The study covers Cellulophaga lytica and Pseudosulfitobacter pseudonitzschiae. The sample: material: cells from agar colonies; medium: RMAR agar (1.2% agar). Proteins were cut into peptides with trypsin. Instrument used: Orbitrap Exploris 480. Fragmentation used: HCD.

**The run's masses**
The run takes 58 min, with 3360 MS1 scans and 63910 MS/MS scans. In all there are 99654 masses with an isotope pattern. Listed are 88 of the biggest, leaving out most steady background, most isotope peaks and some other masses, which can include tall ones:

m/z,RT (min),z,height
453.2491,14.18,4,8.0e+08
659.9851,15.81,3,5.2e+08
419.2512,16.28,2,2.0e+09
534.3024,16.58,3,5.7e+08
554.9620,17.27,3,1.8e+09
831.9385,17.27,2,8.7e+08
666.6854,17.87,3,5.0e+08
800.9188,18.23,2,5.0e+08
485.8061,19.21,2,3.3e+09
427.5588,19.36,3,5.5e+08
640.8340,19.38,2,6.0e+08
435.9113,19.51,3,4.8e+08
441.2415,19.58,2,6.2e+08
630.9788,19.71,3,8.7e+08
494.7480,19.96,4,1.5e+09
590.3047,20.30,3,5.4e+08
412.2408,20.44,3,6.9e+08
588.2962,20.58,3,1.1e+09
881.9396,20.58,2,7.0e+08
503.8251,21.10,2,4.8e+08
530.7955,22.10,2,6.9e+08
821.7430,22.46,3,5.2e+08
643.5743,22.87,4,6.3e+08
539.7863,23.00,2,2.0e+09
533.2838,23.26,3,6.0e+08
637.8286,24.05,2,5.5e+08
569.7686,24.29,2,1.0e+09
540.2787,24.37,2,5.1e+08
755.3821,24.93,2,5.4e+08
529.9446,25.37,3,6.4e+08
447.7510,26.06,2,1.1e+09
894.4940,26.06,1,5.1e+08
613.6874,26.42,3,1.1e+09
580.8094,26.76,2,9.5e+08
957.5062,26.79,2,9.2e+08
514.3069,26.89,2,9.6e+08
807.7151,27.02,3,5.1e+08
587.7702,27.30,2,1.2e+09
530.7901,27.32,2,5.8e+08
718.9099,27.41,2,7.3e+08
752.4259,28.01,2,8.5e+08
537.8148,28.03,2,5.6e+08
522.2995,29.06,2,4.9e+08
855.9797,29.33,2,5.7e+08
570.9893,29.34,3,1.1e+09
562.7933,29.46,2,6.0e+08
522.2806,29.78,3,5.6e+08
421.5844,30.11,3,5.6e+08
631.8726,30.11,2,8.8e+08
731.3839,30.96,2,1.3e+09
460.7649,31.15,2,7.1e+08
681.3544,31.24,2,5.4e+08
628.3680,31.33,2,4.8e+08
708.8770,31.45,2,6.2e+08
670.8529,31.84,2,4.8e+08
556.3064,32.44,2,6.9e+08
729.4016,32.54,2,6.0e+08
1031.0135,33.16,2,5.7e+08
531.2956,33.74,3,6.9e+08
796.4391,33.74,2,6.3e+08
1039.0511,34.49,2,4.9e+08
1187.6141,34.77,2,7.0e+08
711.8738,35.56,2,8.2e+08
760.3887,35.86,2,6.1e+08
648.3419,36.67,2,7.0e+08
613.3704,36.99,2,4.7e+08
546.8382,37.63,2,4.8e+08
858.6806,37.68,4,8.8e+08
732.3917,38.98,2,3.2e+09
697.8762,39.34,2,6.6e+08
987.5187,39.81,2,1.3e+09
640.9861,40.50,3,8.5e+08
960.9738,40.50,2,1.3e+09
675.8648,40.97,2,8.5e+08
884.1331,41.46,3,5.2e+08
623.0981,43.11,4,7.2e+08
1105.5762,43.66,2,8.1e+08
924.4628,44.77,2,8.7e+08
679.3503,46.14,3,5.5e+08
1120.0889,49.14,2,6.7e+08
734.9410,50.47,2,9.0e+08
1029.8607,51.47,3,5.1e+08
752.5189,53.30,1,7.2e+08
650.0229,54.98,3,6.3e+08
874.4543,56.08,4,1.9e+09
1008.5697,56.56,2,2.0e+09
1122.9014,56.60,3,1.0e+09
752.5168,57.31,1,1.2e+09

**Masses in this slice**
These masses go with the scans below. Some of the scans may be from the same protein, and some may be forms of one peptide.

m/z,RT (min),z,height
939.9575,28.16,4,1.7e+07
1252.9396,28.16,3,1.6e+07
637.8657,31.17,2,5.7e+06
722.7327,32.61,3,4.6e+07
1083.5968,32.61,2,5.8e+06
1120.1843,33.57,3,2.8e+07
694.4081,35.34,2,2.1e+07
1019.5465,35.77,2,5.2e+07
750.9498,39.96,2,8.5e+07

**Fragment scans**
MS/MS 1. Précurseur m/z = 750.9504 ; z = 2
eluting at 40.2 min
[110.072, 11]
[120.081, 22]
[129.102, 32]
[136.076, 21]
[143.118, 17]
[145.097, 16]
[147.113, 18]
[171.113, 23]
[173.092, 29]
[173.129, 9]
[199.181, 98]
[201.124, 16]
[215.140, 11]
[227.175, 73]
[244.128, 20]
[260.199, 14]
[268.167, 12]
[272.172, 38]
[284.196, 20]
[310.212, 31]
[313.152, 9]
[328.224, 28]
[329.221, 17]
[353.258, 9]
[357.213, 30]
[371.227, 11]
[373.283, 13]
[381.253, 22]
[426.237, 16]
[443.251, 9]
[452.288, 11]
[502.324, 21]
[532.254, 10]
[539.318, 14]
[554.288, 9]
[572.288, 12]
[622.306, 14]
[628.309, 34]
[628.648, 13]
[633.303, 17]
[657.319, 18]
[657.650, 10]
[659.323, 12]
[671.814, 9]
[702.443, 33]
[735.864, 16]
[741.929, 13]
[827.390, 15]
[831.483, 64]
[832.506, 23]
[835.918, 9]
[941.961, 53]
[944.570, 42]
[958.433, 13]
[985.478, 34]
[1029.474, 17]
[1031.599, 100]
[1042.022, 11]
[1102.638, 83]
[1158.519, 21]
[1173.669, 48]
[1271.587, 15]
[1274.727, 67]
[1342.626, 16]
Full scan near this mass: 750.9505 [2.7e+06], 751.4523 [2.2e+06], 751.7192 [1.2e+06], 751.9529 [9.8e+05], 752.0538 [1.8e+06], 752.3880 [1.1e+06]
Ranked matches: {"LLTAASIESIEIIK": "99%"}
Protein: TonB-dependent receptor plug (Celly_0153, F0RGG3)
Peak assignments: 1031.599: y9; 199.181: a2; 1102.638: y10; 227.175: b2; 1274.727: y12; 831.483: y7; 1173.669: y11; 944.570: y8; 702.443: y6; 129.102: y1-H2O; 310.212: b3-H2O; 357.213: internal LTAA; 173.092: internal TA; 328.224: b3; 381.253: b4-H2O; 502.324: y4; 244.128: internal TAA; 147.113: y1; 145.097: internal TA-CO; 201.124: internal SI; 260.199: y2; 539.318: b6-H2O; 373.283: y3; 215.140: internal LT; 452.288: b5-H2O; 443.251: internal IESI; 173.129: internal SI-CO
Likely also present: GLLSPDTVKALEAMGHTMEPR, 3+, precursor 751.72. Ions: 171.113: b2; 272.172: y2; 284.196: b3; 371.227: b4; 532.254: y4; 633.303: y5; 827.390: y7; 1271.587: y11; 1342.626: y12

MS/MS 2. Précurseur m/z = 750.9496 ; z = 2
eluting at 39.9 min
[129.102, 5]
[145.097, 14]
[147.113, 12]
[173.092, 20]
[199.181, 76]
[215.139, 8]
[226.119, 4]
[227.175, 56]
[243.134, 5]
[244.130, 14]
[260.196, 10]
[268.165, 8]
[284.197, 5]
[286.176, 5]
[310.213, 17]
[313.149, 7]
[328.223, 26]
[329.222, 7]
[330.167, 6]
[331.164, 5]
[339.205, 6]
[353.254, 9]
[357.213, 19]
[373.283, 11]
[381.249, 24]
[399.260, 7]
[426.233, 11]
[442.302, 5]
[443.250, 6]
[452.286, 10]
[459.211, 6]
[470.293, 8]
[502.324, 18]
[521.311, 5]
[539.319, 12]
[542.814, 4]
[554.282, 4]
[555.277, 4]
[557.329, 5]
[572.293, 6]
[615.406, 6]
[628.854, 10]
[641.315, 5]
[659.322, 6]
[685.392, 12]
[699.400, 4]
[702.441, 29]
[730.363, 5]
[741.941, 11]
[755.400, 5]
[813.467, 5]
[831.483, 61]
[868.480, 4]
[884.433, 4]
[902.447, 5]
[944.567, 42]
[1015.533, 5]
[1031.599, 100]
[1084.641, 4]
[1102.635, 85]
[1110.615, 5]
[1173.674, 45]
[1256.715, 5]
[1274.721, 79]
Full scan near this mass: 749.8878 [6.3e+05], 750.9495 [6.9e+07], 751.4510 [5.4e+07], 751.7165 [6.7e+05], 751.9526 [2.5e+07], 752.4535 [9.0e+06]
Same precursor as scan 1 and at about the same time. Shared peaks include scan 1's y4, y6, y7, y8, y9, y10, y11 and y12.
Ranked matches: {"LLTAASIESIEIIK": "99%"}
Protein: TonB-dependent receptor plug (Celly_0153, F0RGG3)
Peak assignments: 1031.599: y9; 1102.635: y10; 1274.721: y12; 199.181: a2; 831.483: y7; 227.175: b2; 1173.674: y11; 944.567: y8; 702.441: y6; 328.223: b3; 381.249: b4-H2O; 173.092: internal TA; 357.213: internal LTAA; 502.324: y4; 310.213: b3-H2O; 145.097: internal TA-CO; 244.130: internal TAA; 539.319: b6-H2O; 147.113: y1; 373.283: y3; 741.941: precursor-H2O++; 628.854: y12-H2O++; 452.286: b5-H2O; 260.196: y2; 215.139: internal LT; 268.165: internal LTA-H2O; 470.293: b5; 399.260: b4; 615.406: y5; 443.250: internal IESI; 330.167: internal SIE; 459.211: internal ESIE; 286.176: internal LTA; 557.329: b6; 129.102: y1-H2O; 243.134: internal IE; 331.164: internal TAAS; 1110.615: b11-H2O; 813.467: y7-H2O; 1256.715: y12-H2O; 442.302: a5; 868.480: b9-H2O; 542.814: y10-H2O++; 226.119: internal TAA-H2O

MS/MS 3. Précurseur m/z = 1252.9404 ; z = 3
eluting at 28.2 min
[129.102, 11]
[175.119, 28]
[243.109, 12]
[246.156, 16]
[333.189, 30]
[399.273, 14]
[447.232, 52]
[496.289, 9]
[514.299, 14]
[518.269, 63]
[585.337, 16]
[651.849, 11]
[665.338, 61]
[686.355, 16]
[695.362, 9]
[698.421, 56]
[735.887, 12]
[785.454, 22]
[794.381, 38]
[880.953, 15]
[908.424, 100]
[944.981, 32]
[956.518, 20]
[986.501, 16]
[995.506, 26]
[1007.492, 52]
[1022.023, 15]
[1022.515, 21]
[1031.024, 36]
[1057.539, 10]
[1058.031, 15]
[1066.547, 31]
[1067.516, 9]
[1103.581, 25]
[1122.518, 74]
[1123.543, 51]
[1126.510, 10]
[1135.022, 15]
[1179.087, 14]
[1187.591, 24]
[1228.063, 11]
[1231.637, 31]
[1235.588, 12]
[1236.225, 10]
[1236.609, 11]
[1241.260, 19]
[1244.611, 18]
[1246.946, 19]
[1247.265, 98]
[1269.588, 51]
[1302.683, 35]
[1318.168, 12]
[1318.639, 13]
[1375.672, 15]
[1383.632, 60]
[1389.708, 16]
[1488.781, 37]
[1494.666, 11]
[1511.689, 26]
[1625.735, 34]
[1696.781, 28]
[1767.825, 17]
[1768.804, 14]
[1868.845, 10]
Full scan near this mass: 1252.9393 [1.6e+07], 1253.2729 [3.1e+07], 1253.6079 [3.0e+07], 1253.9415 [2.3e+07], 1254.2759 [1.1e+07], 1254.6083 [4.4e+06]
Ranked matches: {"KAAKDAISGNFQASVGTNQTAANQNFDVNEFANSAR": "99%"}
Protein: TonB-dependent receptor plug (Celly_0153, F0RGG3)
Peak assignments: 908.424: y8; 1247.265: precursor-NH3+++; 1122.518: y10; 518.269: y5; 665.338: y6; 1383.632: y12; 698.421: b7; 1007.492: y9; 447.232: y4; 1269.588: y11; 794.381: y7; 1488.781: b15; 1031.024: b21++; 1302.683: b13; 1625.735: y14; 944.981: b19++; 1231.637: b12; 1066.547: b22++; 333.189: y3; 1696.781: y15; 175.119: y1; 1511.689: y13; 995.506: b20++; 1103.581: b11; 1187.591: b24++; 785.454: b8; 1022.515: b21-NH3++; 956.518: b10; 1246.946: precursor-H2O+++; 1244.611: b25++; 1389.708: b14; 585.337: b6; 986.501: b20-H2O++; 686.355: b14-H2O++; 246.156: y2; 880.953: b18++; 1022.023: b21-H2O++; 1375.672: b27++; 1135.022: y21++; 1058.031: b22-NH3++; 1179.087: b24-NH3++; 399.273: b4; 514.299: b5; 243.109: internal NQ; 735.887: b15-H2O++; 651.849: b13++; 1494.666: y13-NH3; 1228.063: y23++; 1126.510: y21-NH3++; 1057.539: b22-H2O++; 1868.845: y17; 496.289: b5-H2O; 695.362: b14++

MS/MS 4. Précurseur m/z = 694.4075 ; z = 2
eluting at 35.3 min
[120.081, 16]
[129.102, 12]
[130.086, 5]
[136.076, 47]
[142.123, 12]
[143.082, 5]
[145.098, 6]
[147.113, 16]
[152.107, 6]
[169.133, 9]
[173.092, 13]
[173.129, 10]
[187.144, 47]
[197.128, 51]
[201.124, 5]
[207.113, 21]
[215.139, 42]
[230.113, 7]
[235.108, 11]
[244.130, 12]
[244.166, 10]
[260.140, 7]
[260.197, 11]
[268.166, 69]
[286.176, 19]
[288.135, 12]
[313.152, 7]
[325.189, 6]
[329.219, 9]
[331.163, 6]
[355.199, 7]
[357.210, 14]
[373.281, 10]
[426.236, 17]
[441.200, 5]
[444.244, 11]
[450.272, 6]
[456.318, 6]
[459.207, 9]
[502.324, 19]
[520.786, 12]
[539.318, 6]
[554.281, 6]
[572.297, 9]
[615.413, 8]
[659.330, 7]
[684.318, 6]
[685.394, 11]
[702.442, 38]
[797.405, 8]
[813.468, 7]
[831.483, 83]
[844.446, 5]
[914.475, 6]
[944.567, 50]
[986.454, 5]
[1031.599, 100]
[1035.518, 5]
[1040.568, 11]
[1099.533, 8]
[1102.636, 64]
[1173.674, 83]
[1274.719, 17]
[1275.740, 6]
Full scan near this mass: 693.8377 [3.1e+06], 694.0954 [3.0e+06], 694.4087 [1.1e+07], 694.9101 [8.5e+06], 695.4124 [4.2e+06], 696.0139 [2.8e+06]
Against scan 2, this peptide measures about 113.08 Da lighter. The peaks in common include that scan's y5, y6, y7, y8, y9, y10, y11 and y12. Shifted by that mass: that scan's b3 to 215.139 (b2 here), b4 to 286.176 (b3 here), b5 to 357.210 (b4 here), b6 to 444.244 (b5 here).
Ranked matches: {"LTAASIESIEIIK": "99%"}
Protein: TonB-dependent receptor plug (Celly_0153, F0RGG3)
Peak assignments: 1031.599: y9; 1173.674: y11; 831.483: y7; 268.166: b3-H2O; 1102.636: y10; 197.128: b2-H2O; 944.567: y8; 187.144: a2; 215.139: b2; 702.442: y6; 502.324: y4; 286.176: b3; 1274.719: y12; 426.236: b5-H2O; 147.113: y1; 357.210: b4; 173.092: internal TA; 129.102: y1-H2O; 244.130: internal TAA; 444.244: b5; 260.197: y2; 685.394: precursor-H2O++; 173.129: internal SI-CO; 373.281: y3; 459.207: internal ESIE; 329.219: a4; 615.413: y5; 813.468: y7-H2O; 230.113: internal AAS; 145.098: internal TA-CO; 331.163: internal TAAS; 539.318: b6-H2O; 201.124: internal SI; 143.082: internal AA; 130.086: y1-NH3

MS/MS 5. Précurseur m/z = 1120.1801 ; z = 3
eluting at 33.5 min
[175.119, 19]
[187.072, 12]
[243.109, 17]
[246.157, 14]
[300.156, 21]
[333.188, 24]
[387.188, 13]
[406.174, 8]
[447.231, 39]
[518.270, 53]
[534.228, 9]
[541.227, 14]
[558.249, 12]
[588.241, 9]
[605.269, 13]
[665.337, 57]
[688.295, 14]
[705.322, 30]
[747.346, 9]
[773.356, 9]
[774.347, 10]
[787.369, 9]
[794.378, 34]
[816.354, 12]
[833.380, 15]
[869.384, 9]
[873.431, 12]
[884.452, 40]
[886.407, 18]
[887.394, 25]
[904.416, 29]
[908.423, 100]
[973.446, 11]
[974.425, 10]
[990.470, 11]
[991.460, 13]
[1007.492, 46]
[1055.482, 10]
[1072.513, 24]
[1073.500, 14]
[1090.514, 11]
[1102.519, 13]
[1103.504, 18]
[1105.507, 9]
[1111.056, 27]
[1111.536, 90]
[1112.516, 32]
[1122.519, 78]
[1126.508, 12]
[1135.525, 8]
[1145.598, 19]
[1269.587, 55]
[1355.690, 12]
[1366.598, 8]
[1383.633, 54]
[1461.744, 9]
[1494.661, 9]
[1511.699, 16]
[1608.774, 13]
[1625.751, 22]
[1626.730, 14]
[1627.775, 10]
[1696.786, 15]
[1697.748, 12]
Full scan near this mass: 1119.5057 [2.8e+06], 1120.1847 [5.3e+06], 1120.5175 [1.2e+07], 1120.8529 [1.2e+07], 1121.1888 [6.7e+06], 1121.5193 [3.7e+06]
Relative to scan 3, this peptide measures about 398.28 Da lighter. Shared peaks include scan 3's y7, y8, y9, y10, y11, y12, y13 and y15. Shifted by that mass: scan 3's b10 to 558.249 (b6 here), b13 to 904.416 (b9 here), b15 to 1090.514 (b11 here).
Ranked matches: {"DAISGNFQASVGTNQTAANQNFDVNEFANSAR": "99%"}
Protein: TonB-dependent receptor plug (Celly_0153, F0RGG3)
Peak assignments: 908.423: y8; 1122.519: y10; 665.337: y6; 1269.587: y11; 1383.633: y12; 518.270: y5; 1007.492: y9; 447.231: y4; 794.378: y7; 705.322: b7; 904.416: b9; 887.394: b9-NH3; 1072.513: b11-H2O; 333.188: y3; 300.156: b3; 175.119: y1; 886.407: b9-H2O; 243.109: internal NQ; 1511.699: y13; 1696.786: y15; 833.380: b8; 541.227: b6-NH3; 1073.500: b11-NH3; 688.295: b7-NH3; 246.157: y2; 387.188: b4; 816.354: b8-NH3; 187.072: b2; 1126.508: y21-NH3++; 558.249: b6; 973.446: b10-H2O; 1090.514: b11; 990.470: y9-NH3; 974.425: b10-NH3; 747.346: y13-H2O++; 1494.661: y13-NH3; 406.174: internal SGNF; 1366.598: y12-NH3

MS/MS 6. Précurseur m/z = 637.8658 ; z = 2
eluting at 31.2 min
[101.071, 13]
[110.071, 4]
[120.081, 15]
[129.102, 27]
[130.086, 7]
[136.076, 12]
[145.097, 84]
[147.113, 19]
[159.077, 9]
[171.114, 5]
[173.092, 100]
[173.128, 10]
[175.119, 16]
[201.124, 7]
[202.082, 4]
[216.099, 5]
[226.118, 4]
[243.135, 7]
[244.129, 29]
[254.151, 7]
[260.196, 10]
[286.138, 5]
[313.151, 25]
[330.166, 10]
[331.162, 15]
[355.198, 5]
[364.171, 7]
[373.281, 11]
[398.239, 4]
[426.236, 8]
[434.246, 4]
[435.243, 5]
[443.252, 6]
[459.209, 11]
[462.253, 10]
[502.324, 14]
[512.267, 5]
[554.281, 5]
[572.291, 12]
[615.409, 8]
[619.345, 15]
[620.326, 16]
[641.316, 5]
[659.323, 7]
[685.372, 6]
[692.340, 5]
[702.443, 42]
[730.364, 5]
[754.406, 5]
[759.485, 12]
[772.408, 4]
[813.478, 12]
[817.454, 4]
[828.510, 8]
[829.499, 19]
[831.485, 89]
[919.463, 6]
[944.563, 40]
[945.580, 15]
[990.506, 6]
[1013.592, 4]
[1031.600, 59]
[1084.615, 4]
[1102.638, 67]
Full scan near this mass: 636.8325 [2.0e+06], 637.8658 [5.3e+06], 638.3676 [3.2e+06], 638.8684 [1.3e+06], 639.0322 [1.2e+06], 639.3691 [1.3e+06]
Relative to scan 4, this peptide measures about 113.08 Da lighter. The peaks in common include that scan's y3, y4, y5, y6, y7, y8, y9 and y10. Moved by the same mass: that scan's b3 to 173.092 (b2 here), b4 to 244.129 (b3 here), b5 to 331.162 (b4 here).
Ranked matches: {"TAASIESIEIIK": "99%"}
Protein: TonB-dependent receptor plug (Celly_0153, F0RGG3)
Peak assignments: 173.092: b2; 831.485: y7; 145.097: a2; 1102.638: y10; 1031.600: y9; 702.443: y6; 944.563: y8; 244.129: b3; 129.102: y1-H2O; 313.151: b4-H2O; 147.113: y1; 331.162: b4; 502.324: y4; 813.478: y7-H2O; 373.281: y3; 459.209: internal ESIE; 260.196: y2; 173.128: internal SI-CO; 330.166: internal SIE; 159.077: internal AS; 615.409: y5; 426.236: b5-H2O; 130.086: y1-NH3; 201.124: internal SI; 243.135: internal IE; 443.252: internal IESI; 1013.592: y9-H2O; 226.118: b3-H2O

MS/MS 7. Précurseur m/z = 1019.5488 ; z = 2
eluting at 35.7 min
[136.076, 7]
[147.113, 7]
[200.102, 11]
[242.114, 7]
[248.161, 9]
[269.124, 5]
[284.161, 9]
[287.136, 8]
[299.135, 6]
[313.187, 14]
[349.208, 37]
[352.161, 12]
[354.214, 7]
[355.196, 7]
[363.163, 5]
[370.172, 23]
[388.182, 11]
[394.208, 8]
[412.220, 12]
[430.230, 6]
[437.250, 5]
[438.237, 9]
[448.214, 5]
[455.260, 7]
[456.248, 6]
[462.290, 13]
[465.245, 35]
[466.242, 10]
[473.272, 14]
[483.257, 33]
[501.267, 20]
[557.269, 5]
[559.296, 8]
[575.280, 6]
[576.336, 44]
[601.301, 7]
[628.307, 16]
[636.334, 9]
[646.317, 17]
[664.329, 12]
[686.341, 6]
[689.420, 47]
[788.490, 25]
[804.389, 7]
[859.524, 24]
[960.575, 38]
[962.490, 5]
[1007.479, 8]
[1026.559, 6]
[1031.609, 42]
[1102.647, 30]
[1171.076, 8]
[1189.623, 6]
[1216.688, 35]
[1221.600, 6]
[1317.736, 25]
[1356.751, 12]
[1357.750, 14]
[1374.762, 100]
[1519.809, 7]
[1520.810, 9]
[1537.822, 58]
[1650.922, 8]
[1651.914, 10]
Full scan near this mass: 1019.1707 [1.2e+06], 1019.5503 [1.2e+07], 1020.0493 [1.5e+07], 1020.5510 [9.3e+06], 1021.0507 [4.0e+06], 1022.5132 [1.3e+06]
Ranked matches: {"GAASTLYGTNAATAVINITTK": "99%"}
Protein: TonB-dependent receptor plug (Celly_0153, F0RGG3)
Peak assignments: 1374.762: y14; 1537.822: y15; 689.420: y6; 576.336: y5; 1031.609: y10; 960.575: y9; 349.208: y3; 1216.688: y12; 483.257: b6-H2O; 1102.647: y11; 1317.736: y13; 788.490: y7; 859.524: y8; 370.172: b5-H2O; 501.267: b6; 646.317: b7-H2O; 1357.750: y14-H2O 13C; 473.272: a6; 462.290: y4; 1356.751: y14-H2O; 664.329: b7; 200.102: b3; 388.182: b5; 636.334: a7; 248.161: y2; 1520.810: y15-H2O 13C; 1007.479: b11; 287.136: b4; 1519.809: y15-H2O; 804.389: b9-H2O; 136.076: Y immonium; 147.113: y1; 430.230: internal NITT; 269.124: b4-H2O

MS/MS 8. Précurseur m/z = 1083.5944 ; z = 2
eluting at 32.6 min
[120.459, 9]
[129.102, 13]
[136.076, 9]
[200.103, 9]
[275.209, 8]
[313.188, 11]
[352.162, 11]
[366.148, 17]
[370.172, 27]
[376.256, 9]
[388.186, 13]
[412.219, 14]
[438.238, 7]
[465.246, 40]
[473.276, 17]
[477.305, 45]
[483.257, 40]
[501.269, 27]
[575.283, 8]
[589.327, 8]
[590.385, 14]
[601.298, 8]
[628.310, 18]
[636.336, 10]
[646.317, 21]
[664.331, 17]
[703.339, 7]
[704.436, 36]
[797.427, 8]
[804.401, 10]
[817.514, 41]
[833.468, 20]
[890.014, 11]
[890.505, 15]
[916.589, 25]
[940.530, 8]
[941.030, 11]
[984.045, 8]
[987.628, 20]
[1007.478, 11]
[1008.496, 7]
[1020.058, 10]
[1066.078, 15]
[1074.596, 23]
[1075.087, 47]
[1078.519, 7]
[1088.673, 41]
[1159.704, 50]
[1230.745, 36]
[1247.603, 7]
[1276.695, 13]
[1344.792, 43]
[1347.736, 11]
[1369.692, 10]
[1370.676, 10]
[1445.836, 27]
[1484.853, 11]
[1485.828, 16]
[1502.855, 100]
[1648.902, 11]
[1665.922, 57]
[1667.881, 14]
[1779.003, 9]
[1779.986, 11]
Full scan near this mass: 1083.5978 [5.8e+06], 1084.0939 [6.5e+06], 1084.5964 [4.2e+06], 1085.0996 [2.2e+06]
Against scan 7, this peptide measures about 128.09 Da heavier. The peaks in common include scan 7's b3, b5, b6, b7 and b11. Shifted by that mass: that scan's y1 to 275.209 (y2 here), y2 to 376.256 (y3 here), y3 to 477.305 (y4 here), y4 to 590.385 (y5 here), y5 to 704.436 (y6 here).
Ranked matches: {"GAASTLYGTNAATAVINITTKK": "99%"}
Protein: TonB-dependent receptor plug (Celly_0153, F0RGG3)
Peak assignments: 1502.855: y15; 1665.922: y16; 1159.704: y11; 1075.087: precursor-NH3++; 477.305: y4; 1344.792: y13; 817.514: y7; 1088.673: y10; 483.257: b6-H2O; 704.436: y6; 1230.745: y12; 501.269: b6; 370.172: b5-H2O; 1445.836: y14; 916.589: y8; 1074.596: precursor-H2O++; 646.317: b7-H2O; 987.628: y9; 833.468: y16++; 473.276: a6; 664.331: b7; 1485.828: y15-NH3; 590.385: y5; 129.102: y1-H2O; 388.186: b5; 890.014: y17++; 1484.853: y15-H2O; 1007.478: b11; 1648.902: y16-NH3; 941.030: y18++ 13C; 636.336: a7; 804.401: b9-H2O; 136.076: Y immonium; 376.256: y3; 200.103: b3; 1779.003: y17; 275.209: y2; 984.045: y19++; 940.530: y18++; 703.339: b8-H2O; 1078.519: b12

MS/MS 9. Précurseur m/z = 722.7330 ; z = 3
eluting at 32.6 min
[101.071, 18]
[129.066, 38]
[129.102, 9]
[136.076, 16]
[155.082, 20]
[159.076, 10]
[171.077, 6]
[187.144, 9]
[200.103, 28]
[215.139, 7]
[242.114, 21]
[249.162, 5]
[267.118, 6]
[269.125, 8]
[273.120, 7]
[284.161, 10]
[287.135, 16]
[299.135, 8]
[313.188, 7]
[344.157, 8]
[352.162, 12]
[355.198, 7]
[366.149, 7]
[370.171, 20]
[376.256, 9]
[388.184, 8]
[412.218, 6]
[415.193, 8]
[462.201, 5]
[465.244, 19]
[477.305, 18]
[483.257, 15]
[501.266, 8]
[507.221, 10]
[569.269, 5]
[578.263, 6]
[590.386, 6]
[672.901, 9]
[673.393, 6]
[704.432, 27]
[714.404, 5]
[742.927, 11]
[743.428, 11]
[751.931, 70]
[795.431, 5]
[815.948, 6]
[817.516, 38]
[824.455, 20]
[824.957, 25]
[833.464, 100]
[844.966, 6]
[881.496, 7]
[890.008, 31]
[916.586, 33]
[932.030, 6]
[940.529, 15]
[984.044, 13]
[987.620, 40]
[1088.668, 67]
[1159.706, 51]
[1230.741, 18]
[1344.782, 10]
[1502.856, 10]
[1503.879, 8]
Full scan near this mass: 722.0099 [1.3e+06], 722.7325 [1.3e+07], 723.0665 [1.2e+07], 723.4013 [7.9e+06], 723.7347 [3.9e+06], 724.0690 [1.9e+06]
The same neutral mass as scan 8, in a different charge state and at about the same time. The peaks in common include scan 8's y11, y12, y13, y15, y16++, y17++, y18++ and y19++.
Ranked matches: {"GAASTLYGTNAATAVINITTKK": "99%"}
Protein: TonB-dependent receptor plug (Celly_0153, F0RGG3)
Peak assignments: 833.464: y16++; 751.931: y15++; 1088.668: y10; 1159.706: y11; 987.620: y9; 129.066: b2; 817.516: y7; 916.586: y8; 890.008: y17++; 200.103: b3; 704.432: y6; 824.957: y16-NH3++; 370.171: b5-H2O; 824.455: y16-H2O++; 101.071: a2; 1230.741: y12; 477.305: y4; 287.135: b4; 136.076: Y immonium; 483.257: b6-H2O; 940.529: y18++; 984.044: y19++; 743.428: y15-H2O++ 13C; 742.927: y15-H2O++; 159.076: internal AS; 1502.856: y15; 1344.782: y13; 376.256: y3; 672.901: y13++; 187.144: internal TL-CO; 129.102: y1-H2O; 501.266: b6; 344.157: internal GTNA; 388.184: b5; 269.125: b4-H2O; 215.139: internal TL; 881.496: y17-NH3++; 273.120: internal GTN; 590.386: y5

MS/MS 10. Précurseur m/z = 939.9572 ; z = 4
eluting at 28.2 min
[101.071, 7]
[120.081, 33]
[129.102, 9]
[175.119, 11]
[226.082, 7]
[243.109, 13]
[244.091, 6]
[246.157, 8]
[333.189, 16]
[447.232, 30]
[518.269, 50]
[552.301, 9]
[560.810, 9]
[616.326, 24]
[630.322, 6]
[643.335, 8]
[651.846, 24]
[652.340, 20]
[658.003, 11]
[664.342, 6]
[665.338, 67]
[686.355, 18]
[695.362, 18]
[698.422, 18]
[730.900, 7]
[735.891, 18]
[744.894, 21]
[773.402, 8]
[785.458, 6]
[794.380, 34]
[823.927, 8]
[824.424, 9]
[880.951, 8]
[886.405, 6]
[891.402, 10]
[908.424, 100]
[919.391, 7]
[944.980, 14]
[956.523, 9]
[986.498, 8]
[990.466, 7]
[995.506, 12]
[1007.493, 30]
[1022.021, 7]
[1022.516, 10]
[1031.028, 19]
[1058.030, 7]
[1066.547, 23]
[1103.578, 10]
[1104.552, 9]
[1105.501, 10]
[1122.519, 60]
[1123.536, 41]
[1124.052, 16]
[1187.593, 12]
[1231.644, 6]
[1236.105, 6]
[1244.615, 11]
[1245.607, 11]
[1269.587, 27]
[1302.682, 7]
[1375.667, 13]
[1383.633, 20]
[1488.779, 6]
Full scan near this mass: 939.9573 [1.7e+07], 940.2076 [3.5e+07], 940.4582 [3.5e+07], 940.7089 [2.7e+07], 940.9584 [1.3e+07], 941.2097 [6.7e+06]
Same neutral mass as scan 3, at another charge and at about the same time. Shared peaks include scan 3's y5, y6, y7, y8, y9, y10, y11 and y12.
Ranked matches: {"KAAKDAISGNFQASVGTNQTAANQNFDVNEFANSAR": "99%"}
Protein: TonB-dependent receptor plug (Celly_0153, F0RGG3)
Peak assignments: 908.424: y8; 665.338: y6; 1122.519: y10; 518.269: y5; 794.380: y7; 120.081: F immonium; 1007.493: y9; 447.232: y4; 1269.587: y11; 616.326: b12++; 651.846: b13++; 1066.547: b22++; 744.894: b15++; 1383.633: y12; 1031.028: b21++; 735.891: b15-H2O++; 698.422: b7; 686.355: b14-H2O++; 695.362: b14++; 333.189: y3; 944.980: b19++; 1375.667: b27++; 243.109: internal NQ; 995.506: b20++; 1187.593: b24++; 1244.615: b25++; 175.119: y1; 1022.516: b21-NH3++; 1105.501: y10-NH3; 891.402: y8-NH3; 1103.578: b11; 956.523: b10; 824.424: b17++ 13C; 552.301: b11++; 823.927: b17++; 246.157: y2; 643.335: b13-NH3++; 986.498: b20-H2O++; 880.951: b18++; 773.402: b16++; 226.082: internal NE-H2O; 1022.021: b21-H2O++; 101.071: Q immonium; 1302.682: b13; 1058.030: b22-NH3++; 990.466: y9-NH3; 1231.644: b12; 244.091: internal NE; 785.458: b8; 1488.779: b15; 630.322: b19+++; 1236.105: b25-NH3++

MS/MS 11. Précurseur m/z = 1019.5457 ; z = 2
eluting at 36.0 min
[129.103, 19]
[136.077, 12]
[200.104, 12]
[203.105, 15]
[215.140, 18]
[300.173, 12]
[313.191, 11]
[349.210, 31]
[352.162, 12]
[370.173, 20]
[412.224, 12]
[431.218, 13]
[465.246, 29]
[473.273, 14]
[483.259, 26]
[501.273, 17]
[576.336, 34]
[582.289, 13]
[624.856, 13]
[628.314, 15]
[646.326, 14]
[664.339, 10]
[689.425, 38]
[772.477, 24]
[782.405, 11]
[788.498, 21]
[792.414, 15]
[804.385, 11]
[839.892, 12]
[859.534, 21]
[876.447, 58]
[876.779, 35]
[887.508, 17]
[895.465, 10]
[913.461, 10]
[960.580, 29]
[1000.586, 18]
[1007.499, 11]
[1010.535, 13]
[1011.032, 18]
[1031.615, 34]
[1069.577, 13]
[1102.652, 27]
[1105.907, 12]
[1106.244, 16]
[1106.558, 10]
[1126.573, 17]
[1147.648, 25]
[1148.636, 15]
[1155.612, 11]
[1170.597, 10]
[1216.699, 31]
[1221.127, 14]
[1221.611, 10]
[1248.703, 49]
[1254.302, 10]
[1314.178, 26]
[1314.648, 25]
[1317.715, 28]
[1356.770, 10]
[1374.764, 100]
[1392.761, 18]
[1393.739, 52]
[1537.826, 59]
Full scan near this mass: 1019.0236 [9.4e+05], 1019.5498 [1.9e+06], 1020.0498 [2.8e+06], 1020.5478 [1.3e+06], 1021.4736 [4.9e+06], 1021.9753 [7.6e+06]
The same precursor as scan 7 and at about the same time. Recurring here: scan 7's y7, y8, y9, y10, y11, y12, y14 and y15.
Ranked matches: {"GAASTLYGTNAATAVINITTK": "99%"}
Protein: TonB-dependent receptor plug (Celly_0153, F0RGG3)
Peak assignments: 1374.764: y14; 1537.826: y15; 689.425: y6; 1031.615: y10; 576.336: y5; 1216.699: y12; 349.210: y3; 960.580: y9; 1102.652: y11; 483.259: b6-H2O; 788.498: y7; 859.534: y8; 370.173: b5-H2O; 129.103: y1-H2O; 1011.032: precursor-NH3++; 215.140: internal TL; 501.273: b6; 203.105: internal TT; 646.326: b7-H2O; 473.273: a6; 1010.535: precursor-H2O++; 200.104: b3; 136.077: Y immonium; 1007.499: b11; 804.385: b9-H2O; 664.339: b7; 1356.770: y14-H2O

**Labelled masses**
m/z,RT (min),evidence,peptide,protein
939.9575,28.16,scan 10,KAAKDAISGNFQASVGTNQTAANQNFDVNEFANSAR,TonB-dependent receptor plug (F0RGG3)
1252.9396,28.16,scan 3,KAAKDAISGNFQASVGTNQTAANQNFDVNEFANSAR,TonB-dependent receptor plug (F0RGG3)
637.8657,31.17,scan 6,TAASIESIEIIK,TonB-dependent receptor plug (F0RGG3)
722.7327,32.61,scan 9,GAASTLYGTNAATAVINITTKK,TonB-dependent receptor plug (F0RGG3)
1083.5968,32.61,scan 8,GAASTLYGTNAATAVINITTKK,TonB-dependent receptor plug (F0RGG3)
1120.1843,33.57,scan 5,DAISGNFQASVGTNQTAANQNFDVNEFANSAR,TonB-dependent receptor plug (F0RGG3)
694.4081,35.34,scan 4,LTAASIESIEIIK,TonB-dependent receptor plug (F0RGG3)
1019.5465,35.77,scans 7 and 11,GAASTLYGTNAATAVINITTK,TonB-dependent receptor plug (F0RGG3)
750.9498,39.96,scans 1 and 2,LLTAASIESIEIIK,TonB-dependent receptor plug (F0RGG3)

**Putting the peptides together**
- Scans 1, 2, 3, 4, 5, 6, 7, 8, 9, 10 and 11: 7 peptides of TonB-dependent receptor plug (Celly_0153, F0RGG3). These scans cover residues 127-197 of its 621 residues.